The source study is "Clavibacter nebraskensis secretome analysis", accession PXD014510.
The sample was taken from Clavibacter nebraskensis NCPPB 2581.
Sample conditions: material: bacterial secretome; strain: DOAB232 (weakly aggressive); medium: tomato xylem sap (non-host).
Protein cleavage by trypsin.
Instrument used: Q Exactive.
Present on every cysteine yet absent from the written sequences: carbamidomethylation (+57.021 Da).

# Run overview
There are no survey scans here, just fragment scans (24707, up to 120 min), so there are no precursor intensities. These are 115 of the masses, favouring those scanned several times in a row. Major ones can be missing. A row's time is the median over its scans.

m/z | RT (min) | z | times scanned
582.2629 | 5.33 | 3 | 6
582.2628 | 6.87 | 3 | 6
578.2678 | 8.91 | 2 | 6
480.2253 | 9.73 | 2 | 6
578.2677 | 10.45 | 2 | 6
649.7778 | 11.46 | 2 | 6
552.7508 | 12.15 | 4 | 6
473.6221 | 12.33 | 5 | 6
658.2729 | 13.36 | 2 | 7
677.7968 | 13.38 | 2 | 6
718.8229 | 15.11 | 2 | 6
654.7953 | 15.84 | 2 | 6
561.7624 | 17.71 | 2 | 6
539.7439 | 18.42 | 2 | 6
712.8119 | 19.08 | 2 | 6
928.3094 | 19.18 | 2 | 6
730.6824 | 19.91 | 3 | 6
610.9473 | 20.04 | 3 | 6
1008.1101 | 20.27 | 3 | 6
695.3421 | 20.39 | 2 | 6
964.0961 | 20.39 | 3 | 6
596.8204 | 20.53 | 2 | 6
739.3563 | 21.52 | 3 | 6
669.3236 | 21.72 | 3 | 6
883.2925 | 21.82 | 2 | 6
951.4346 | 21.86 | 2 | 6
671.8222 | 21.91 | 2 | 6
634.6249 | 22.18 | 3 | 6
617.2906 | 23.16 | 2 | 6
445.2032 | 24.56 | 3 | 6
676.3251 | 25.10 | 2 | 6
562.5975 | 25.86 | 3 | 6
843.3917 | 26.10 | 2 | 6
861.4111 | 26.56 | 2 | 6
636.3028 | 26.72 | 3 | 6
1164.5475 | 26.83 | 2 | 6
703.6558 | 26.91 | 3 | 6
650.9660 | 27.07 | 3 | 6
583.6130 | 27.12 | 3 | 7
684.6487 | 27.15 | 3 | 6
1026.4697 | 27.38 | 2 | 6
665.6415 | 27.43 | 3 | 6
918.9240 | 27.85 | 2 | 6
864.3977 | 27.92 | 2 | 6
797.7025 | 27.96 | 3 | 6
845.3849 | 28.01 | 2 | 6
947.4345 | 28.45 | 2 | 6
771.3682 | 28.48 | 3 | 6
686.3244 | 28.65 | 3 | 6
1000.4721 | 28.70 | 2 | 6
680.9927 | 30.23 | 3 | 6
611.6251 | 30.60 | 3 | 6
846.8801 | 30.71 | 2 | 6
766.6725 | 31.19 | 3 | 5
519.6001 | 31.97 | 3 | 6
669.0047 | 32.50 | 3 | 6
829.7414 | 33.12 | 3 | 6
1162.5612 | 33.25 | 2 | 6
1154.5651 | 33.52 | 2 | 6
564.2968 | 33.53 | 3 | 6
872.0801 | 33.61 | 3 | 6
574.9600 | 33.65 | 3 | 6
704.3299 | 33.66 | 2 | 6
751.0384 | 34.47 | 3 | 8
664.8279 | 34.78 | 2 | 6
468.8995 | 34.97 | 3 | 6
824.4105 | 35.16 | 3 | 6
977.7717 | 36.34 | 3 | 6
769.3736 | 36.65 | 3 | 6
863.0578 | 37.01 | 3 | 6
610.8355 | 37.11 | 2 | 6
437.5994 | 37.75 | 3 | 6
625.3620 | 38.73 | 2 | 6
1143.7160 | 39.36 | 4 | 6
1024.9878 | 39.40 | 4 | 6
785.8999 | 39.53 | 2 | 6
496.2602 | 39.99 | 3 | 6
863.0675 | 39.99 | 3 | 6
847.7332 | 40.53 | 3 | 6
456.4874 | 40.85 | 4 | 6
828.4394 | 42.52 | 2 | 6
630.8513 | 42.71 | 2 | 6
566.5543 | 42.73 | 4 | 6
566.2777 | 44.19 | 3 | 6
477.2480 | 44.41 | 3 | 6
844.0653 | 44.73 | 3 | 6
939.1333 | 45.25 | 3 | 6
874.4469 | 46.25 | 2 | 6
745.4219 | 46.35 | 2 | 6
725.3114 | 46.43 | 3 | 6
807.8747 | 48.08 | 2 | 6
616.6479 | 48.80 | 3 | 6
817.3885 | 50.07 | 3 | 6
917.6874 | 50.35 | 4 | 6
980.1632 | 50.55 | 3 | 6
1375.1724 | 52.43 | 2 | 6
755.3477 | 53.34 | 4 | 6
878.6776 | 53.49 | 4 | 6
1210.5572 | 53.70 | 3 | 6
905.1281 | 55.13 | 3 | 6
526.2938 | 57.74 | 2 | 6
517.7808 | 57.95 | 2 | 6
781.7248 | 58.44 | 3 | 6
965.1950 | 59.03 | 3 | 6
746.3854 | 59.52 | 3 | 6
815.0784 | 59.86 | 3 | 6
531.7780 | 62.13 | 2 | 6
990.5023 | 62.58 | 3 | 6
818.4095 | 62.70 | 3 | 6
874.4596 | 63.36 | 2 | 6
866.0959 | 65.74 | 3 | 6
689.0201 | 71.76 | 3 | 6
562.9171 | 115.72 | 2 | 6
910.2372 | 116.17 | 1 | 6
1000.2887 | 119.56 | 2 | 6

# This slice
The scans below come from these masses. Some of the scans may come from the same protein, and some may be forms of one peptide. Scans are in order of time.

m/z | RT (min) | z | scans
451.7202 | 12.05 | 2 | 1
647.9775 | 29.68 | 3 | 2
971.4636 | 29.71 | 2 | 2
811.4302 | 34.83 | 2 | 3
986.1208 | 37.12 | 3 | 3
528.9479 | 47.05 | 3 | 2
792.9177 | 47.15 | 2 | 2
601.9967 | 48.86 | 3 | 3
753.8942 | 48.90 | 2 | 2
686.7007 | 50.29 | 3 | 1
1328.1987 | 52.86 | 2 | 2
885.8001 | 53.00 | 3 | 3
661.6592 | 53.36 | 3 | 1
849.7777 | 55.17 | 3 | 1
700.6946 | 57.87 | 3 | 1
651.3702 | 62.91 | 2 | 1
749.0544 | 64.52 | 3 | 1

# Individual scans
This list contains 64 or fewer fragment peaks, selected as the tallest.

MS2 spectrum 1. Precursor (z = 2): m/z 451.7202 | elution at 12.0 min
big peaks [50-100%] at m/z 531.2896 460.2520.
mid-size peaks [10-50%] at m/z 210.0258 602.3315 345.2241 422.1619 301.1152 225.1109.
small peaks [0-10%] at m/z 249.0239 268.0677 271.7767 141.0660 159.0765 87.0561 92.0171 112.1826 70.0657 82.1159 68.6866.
Peaks accounted for: 87.06 [imm N] | 159.08 [a2] | 301.12 [b3] | 345.22 [y3] | 460.25 [y4] | 531.29 [y5] | 602.33 [y6]
Call: ADNAADVAR (secure)

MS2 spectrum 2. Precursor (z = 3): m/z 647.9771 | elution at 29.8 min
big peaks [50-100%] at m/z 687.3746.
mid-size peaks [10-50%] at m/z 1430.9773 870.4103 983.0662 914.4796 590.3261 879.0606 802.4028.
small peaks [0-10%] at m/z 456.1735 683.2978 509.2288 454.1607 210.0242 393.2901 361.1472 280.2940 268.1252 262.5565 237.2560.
Peaks accounted for: 456.17 [int PDQD] | 590.33 [y6] | 687.37 [y7] | 802.40 [y8]
Call: VTGADVADAPDQDPSAAVSR (uncertain)

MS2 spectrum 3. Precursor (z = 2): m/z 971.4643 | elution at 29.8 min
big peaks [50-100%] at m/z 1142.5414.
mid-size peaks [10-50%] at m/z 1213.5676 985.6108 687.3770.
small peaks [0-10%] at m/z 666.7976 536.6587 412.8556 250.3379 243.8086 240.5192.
Peaks accounted for: 687.38 [y7] | 1142.54 [y11] | 1213.57 [y12]
Call: VTGADVADAPDQDPSAAVSR (uncertain)

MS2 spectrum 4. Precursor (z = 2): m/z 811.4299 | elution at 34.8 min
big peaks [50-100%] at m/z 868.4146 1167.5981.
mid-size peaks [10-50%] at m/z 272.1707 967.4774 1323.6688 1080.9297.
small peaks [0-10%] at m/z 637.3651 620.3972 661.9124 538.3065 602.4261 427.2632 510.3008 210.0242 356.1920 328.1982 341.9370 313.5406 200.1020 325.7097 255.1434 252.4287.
Peaks accounted for: 200.10 [b3] | 255.14 [y2-NH3] | 272.17 [y2] | 328.20 [a5] | 356.19 [b5] | 637.37 [b8-H2O] | 868.41 [y8] | 967.48 [y9] | 1167.60 [y11] | 1323.67 [y13]
Call: AAGVGVTVVPEASPDPR (probable)

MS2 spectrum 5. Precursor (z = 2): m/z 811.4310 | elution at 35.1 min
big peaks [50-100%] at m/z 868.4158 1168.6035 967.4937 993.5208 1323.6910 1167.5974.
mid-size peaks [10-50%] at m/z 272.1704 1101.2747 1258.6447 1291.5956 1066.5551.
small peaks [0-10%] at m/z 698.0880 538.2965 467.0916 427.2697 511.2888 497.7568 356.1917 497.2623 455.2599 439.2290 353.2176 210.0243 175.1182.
The same precursor as scan 4 and at about the same time. Shared peaks include scan 4's b5, y2, y8, y9, y11 and y13.
Peaks accounted for: 175.12 [y1] | 272.17 [y2] | 356.19 [b5] | 455.26 [b6] | 538.30 [b7-H2O] | 868.42 [y8] | 967.49 [y9] | 1066.56 [y10] | 1167.60 [y11] | 1168.60 [y11 iso1] | 1323.69 [y13]
Call: AAGVGVTVVPEASPDPR (secure)

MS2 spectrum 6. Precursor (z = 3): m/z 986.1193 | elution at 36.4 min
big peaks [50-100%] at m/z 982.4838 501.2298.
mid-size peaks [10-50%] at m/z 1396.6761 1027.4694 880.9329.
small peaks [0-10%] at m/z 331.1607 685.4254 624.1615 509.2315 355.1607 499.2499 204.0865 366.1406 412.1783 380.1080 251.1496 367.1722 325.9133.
Peaks accounted for: no assignments
Call: unassigned

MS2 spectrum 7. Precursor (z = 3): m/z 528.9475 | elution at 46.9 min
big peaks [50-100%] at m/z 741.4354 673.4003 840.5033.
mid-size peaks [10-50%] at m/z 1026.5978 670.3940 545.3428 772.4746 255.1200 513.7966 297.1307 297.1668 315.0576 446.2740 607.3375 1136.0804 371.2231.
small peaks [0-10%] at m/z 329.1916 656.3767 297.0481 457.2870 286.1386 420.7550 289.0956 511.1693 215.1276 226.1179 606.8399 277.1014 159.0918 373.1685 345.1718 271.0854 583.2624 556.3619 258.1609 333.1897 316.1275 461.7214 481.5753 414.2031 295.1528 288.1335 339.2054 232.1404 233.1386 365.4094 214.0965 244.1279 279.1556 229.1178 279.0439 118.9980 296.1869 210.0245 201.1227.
Peaks accounted for: 159.09 [imm W] | 201.12 [int VE-CO] | 226.12 [b3-H2O] | 229.12 [int VE] | 232.14 [y2] | 244.13 [b3] | 288.13 [int EW-CO] | 316.13 [int EW] | 329.19 [y3] | 371.22 [y7²⁺] | 373.17 [b4] | 420.76 [y8²⁺] | 457.29 [y4] | 513.80 [y9²⁺] | 556.36 [y5] | 606.84 [y10²⁺] | 670.39 [y6] | 741.44 [y7] | 840.50 [y8] | 1026.60 [y9]
Call: GSVEWWVANVKPGR (secure)

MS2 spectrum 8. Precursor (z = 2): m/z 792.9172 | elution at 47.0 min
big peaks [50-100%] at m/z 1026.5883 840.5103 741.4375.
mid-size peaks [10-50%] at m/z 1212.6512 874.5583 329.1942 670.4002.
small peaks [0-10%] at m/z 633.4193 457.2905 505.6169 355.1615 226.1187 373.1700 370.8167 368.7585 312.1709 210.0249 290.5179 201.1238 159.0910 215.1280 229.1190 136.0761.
The same neutral mass as scan 7, in a different charge state and at about the same time. Recurring here: that scan's b4, y3, y4, y6, y7, y8 and y9.
Peaks accounted for: 159.09 [imm W] | 201.12 [int VE-CO] | 226.12 [b3-H2O] | 229.12 [int VE] | 312.17 [y3-NH3] | 329.19 [y3] | 355.16 [b4-H2O] | 373.17 [b4] | 457.29 [y4] | 670.40 [y6] | 741.44 [y7] | 840.51 [y8] | 1026.59 [y9] | 1212.65 [y10]
Call: GSVEWWVANVKPGR (secure)

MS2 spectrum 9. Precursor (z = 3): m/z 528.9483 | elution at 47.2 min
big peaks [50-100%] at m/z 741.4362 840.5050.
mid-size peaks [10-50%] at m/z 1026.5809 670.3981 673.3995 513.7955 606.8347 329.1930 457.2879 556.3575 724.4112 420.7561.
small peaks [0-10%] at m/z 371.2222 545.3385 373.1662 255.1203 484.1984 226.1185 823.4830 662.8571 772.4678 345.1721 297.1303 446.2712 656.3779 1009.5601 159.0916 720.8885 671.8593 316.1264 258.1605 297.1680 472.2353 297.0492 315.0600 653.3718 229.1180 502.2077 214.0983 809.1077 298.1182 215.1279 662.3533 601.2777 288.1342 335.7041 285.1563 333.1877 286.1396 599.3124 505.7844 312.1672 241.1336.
Same precursor as scan 7 and at about the same time. The peaks in common include that scan's y6, y7, y7²⁺, y8, y8²⁺, y9, y9²⁺ and y10²⁺.
Peaks accounted for: 159.09 [imm W] | 226.12 [b3-H2O] | 229.12 [int VE] | 285.16 [int VAN] | 288.13 [int EW-CO] | 298.12 [int EW-H2O] | 312.17 [y3-NH3] | 316.13 [int EW] | 329.19 [y3] | 335.70 [y6²⁺] | 345.17 [int WW-CO] | 371.22 [y7²⁺] | 373.17 [int WW] | 420.76 [y8²⁺] | 457.29 [y4] | 472.24 [int WWV] | 484.20 [int EWW-H2O] | 502.21 [int EWW] | 513.80 [y9²⁺] | 556.36 [y5] | 601.28 [int VEWW] | 606.83 [y10²⁺] | 653.37 [y6-NH3] | 662.35 [y11-H2O²⁺] | 670.40 [y6] | 720.89 [y12²⁺] | 724.41 [y7-NH3] | 741.44 [y7] | 823.48 [y8-NH3] | 840.51 [y8] | 1009.56 [y9-NH3] | 1026.58 [y9]
Call: GSVEWWVANVKPGR (secure)

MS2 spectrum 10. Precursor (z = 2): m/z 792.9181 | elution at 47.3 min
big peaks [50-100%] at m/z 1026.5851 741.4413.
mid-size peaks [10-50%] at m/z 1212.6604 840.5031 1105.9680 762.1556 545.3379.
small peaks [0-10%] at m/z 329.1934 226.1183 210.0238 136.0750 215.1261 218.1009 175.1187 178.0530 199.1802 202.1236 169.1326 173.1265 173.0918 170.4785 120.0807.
Same neutral mass as scan 7, at another charge and at about the same time. Recurring here: that scan's y3, y7, y8 and y9.
Peaks accounted for: 175.12 [y1] | 226.12 [b3-H2O] | 329.19 [y3] | 741.44 [y7] | 840.50 [y8] | 1026.59 [y9] | 1212.66 [y10]
Call: GSVEWWVANVKPGR (probable)

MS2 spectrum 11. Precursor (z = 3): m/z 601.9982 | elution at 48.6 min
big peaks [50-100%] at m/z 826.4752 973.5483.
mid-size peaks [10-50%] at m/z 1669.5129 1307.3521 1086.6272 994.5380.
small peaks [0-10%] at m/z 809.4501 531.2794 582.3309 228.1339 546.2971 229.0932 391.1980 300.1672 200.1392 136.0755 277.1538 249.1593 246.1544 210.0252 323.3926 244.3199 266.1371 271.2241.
Peaks accounted for: 136.08 [imm Y] | 200.14 [int IN-CO] | 228.13 [int IN] | 229.09 [b3] | 249.16 [int YI-CO] | 277.15 [int YI] | 391.20 [int YIN] | 809.45 [y7-NH3] | 826.48 [y7] | 973.55 [y8] | 1086.63 [y9]
Call: GGNVYINIFPDRPLTK (probable)

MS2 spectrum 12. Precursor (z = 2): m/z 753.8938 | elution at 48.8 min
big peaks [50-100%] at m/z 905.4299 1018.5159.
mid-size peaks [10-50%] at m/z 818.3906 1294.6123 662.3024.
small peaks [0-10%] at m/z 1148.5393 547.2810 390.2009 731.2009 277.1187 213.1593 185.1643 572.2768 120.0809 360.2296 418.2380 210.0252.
Peaks accounted for: 120.08 [imm F] | 185.16 [a2] | 213.16 [b2] | 277.12 [int FE] | 360.23 [b3] | 390.20 [int LFE] | 418.24 [y4] | 547.28 [y5] | 662.30 [y6] | 818.39 [y8] | 905.43 [y9] | 1018.52 [y10] | 1294.61 [y12]
Call: VLFELSGVDEATAR (secure)

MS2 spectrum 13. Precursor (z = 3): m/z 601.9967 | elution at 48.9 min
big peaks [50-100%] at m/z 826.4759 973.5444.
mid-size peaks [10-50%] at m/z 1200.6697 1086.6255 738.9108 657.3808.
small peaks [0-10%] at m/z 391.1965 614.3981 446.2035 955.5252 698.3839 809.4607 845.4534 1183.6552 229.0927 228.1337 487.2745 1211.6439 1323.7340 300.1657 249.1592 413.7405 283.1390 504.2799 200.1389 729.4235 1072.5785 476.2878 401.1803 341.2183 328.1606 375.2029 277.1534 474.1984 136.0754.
Same precursor as scan 11 and at about the same time. Shared peaks include that scan's b3, y7, y8 and y9.
Peaks accounted for: 136.08 [imm Y] | 200.14 [int IN-CO] | 228.13 [int IN] | 229.09 [b3] | 249.16 [int YI-CO] | 277.15 [int YI] | 300.17 [a4] | 328.16 [b4] | 341.22 [int INI] | 375.20 [int NIF] | 391.20 [int YIN] | 413.74 [y7²⁺] | 474.20 [b5-NH3] | 487.27 [y8²⁺] | 504.28 [int YINI] | 614.40 [y5] | 657.38 [y11²⁺] | 729.42 [y6] | 738.91 [y12²⁺] | 826.48 [y7] | 955.53 [y8-H2O] | 973.54 [y8] | 1086.63 [y9] | 1200.67 [y10]
Call: GGNVYINIFPDRPLTK (secure)

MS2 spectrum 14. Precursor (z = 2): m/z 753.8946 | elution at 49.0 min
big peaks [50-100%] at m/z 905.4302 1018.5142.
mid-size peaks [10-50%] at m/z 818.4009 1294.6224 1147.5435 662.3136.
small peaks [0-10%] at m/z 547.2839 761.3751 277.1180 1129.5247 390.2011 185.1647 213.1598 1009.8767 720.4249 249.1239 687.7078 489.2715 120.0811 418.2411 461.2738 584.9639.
Same precursor as scan 12 and at about the same time. The peaks in common include that scan's b2, y4, y5, y6, y8, y9, y10 and y12.
Peaks accounted for: 120.08 [imm F] | 185.16 [a2] | 213.16 [b2] | 249.12 [int FE-CO] | 277.12 [int FE] | 390.20 [int LFE] | 418.24 [y4] | 461.27 [a4] | 489.27 [b4] | 547.28 [y5] | 662.31 [y6] | 761.38 [y7] | 818.40 [y8] | 905.43 [y9] | 1018.51 [y10] | 1147.54 [y11] | 1294.62 [y12]
Call: VLFELSGVDEATAR (secure)

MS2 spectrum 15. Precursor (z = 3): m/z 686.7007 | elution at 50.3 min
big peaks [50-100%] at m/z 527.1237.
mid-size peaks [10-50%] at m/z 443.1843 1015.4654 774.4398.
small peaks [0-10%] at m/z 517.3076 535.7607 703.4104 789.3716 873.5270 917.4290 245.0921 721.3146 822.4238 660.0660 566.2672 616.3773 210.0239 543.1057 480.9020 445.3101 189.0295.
Peaks accounted for: 517.31 [y5] | 616.38 [y6] | 703.41 [y7] | 774.44 [y8] | 873.53 [y9]
Call: AVPQVTFTDPEVASVGLTAR (probable)

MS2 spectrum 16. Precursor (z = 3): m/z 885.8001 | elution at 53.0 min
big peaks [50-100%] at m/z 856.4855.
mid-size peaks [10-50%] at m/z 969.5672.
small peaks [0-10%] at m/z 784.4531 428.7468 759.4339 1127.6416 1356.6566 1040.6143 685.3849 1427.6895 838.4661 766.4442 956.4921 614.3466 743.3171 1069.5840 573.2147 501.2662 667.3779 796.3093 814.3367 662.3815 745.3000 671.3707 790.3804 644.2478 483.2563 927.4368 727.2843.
Peaks accounted for: 428.75 [y8²⁺] | 483.26 [b6-H2O] | 501.27 [b6] | 614.35 [b7] | 662.38 [y6] | 667.38 [b8-H2O] | 685.38 [b8] | 759.43 [y7] | 766.44 [b9-H2O] | 784.45 [b9] | 838.47 [y8-H2O] | 856.49 [y8] | 956.49 [b11] | 969.57 [y9] | 1040.61 [y10] | 1069.58 [b12] | 1127.64 [y11] | 1356.66 [b15] | 1427.69 [b16]
Call: LGSSGVLAVGDLGDDATSALPPSTTVVR (secure)

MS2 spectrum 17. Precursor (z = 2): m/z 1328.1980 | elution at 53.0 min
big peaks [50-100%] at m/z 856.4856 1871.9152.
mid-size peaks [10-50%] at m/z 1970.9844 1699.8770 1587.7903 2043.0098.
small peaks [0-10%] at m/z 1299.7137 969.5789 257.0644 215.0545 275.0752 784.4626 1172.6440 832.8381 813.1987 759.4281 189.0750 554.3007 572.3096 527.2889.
Same neutral mass as scan 16, in a different charge state and at about the same time. The peaks in common include scan 16's b9, y7, y8 and y9.
Peaks accounted for: 759.43 [y7] | 784.46 [b9] | 856.49 [y8] | 969.58 [y9] | 1299.71 [y13] | 1699.88 [y17] | 1871.92 [y19] | 1970.98 [y20]
Call: LGSSGVLAVGDLGDDATSALPPSTTVVR (probable)

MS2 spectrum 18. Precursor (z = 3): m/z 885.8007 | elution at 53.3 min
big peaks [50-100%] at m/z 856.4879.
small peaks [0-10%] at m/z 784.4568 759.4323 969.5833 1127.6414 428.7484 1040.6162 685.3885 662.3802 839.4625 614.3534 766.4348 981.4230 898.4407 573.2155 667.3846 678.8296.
The same neutral mass as scan 17, at another charge and at about the same time. The peaks in common include that scan's b9, y7, y8 and y9.
Peaks accounted for: 428.75 [y8²⁺] | 614.35 [b7] | 662.38 [y6] | 667.38 [b8-H2O] | 685.39 [b8] | 759.43 [y7] | 766.43 [b9-H2O] | 784.46 [b9] | 839.46 [y8-NH3] | 856.49 [y8] | 969.58 [y9] | 1040.62 [y10] | 1127.64 [y11]
Call: LGSSGVLAVGDLGDDATSALPPSTTVVR (probable)

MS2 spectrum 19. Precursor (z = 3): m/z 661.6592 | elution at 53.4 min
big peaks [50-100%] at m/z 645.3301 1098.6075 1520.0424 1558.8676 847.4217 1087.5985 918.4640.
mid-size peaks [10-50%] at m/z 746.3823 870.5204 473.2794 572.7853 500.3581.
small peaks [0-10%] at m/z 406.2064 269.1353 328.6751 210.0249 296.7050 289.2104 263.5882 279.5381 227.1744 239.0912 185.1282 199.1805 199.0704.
Peaks accounted for: 185.13 [b2] | 473.28 [y4] | 645.33 [y6] | 746.38 [y7] | 847.42 [y8] | 918.46 [y9]
Call: IAFGPDGMLYATTGDANLR (probable)

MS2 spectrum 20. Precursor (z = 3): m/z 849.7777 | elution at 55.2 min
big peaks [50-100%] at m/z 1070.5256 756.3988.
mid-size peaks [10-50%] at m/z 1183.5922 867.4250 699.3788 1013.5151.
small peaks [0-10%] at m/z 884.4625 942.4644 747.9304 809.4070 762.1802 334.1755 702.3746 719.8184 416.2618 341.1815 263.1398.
Peaks accounted for: 263.14 [b2] | 334.18 [b3] | 341.18 [y7-H2O²⁺] | 416.26 [y4] | 699.38 [y7] | 756.40 [y8] | 809.41 [b8] | 867.43 [y9-NH3] | 884.46 [y9] | 1013.52 [y10] | 1070.53 [y11] | 1183.59 [y12]
Call: YVALYGAAGTGALGVLGEQGPADAVAR (probable)

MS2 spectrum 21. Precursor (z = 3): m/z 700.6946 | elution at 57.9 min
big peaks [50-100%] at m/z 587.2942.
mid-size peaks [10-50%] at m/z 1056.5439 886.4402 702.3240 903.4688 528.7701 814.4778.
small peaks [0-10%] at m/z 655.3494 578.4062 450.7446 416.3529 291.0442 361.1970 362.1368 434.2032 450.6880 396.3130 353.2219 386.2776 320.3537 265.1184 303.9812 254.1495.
Peaks accounted for: 254.15 [int PGV] | 265.12 [a2] | 361.20 [y2] | 362.14 [b3-H2O] | 528.77 [y9²⁺] | 587.29 [y4] | 655.35 [y12²⁺] | 702.32 [y5] | 886.44 [y7] | 1056.54 [y9]
Call: YESVLAQPGVGLALDPEWR (probable)

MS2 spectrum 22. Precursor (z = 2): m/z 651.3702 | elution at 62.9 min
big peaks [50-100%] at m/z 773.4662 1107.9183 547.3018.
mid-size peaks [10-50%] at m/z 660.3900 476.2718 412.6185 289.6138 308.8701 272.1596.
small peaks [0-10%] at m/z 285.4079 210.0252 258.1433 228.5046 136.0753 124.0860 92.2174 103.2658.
Peaks accounted for: 258.14 [y2-H2O] | 272.16 [b3] | 476.27 [y4] | 547.30 [y5] | 660.39 [y6] | 773.47 [y7]
Call: TGLQELLASLEK (probable)

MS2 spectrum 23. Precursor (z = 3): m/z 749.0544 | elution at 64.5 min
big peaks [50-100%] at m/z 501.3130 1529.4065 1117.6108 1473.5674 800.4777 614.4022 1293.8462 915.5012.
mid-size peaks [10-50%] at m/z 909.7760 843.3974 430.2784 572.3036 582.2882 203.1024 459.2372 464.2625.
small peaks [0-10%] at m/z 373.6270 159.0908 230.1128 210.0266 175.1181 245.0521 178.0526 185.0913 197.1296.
Peaks accounted for: 159.09 [imm W] | 175.12 [y1] | 185.09 [int TT-H2O] | 203.10 [int TT] | 230.11 [int SAA] | 430.28 [y4] | 501.31 [y5] | 572.30 [b6] | 614.40 [y6] | 800.48 [y7] | 915.50 [y8] | 1117.61 [y10]
Call: QIGSVSAAEVDATTDWLAGVVR (probable)

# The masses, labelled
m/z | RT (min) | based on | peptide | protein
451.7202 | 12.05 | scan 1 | ADNAADVAR | Conserved secreted protein (A0AAI9EK56)
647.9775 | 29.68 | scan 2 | VTGADVADAPDQDPSAAVSR (uncertain) | Conserved secreted protein (A0AAI9EK56), if the peptide is right
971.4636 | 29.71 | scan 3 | VTGADVADAPDQDPSAAVSR (uncertain) | Conserved secreted protein (A0AAI9EK56), if the peptide is right
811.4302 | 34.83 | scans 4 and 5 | AAGVGVTVVPEASPDPR | Conserved secreted protein (A0AAI9EK56)
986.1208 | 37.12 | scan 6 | unknown | -
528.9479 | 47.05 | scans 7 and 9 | GSVEWWVANVKPGR | rplP
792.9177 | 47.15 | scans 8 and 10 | GSVEWWVANVKPGR | rplP
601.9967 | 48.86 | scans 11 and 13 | GGNVYINIFPDRPLTK | rplP
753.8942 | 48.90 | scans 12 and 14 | VLFELSGVDEATAR | rplP
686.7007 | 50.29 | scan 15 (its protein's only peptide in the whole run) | AVPQVTFTDPEVASVGLTAR | Pyridine nucleotide-disulphide oxidoreductase (A0AAI8ZHH7) (rests on one peptide)
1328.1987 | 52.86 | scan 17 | LGSSGVLAVGDLGDDATSALPPSTTVVR | Conserved secreted protein (A0AAI9EK56)
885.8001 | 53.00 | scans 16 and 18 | LGSSGVLAVGDLGDDATSALPPSTTVVR | Conserved secreted protein (A0AAI9EK56)
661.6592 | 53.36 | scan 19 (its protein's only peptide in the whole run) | IAFGPDGMLYATTGDANLR | Secreted dehydrogenase (A0AAI9EL98) (rests on one peptide)
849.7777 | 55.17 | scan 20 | YVALYGAAGTGALGVLGEQGPADAVAR | Conserved secreted protein (A0AAI9EK56)
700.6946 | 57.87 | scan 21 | YESVLAQPGVGLALDPEWR | Conserved secreted protein (A0AAI9EK56)
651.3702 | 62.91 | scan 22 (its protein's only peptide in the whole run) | TGLQELLASLEK | metB (rests on one peptide)
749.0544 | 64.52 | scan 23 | QIGSVSAAEVDATTDWLAGVVR | Conserved secreted protein (A0AAI9EK56)

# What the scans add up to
- Scans 1, 4, 5, 16, 17, 18, 20, 21 and 23: 6 peptides of Conserved secreted protein (CMN_01383, A0AAI9EK56). These scans cover residues 116-152, 228-244, 300-326, 404-422 and 432-453 of its 549 residues. Scans 2 and 3 may belong here too.
- Scans 7, 8, 9, 10, 11, 12, 13 and 14: 3 peptides of Large ribosomal subunit protein uL16 (rplP, A0AAI8ZK99). These scans cover residues 61-76 and 88-115 of its 139 residues.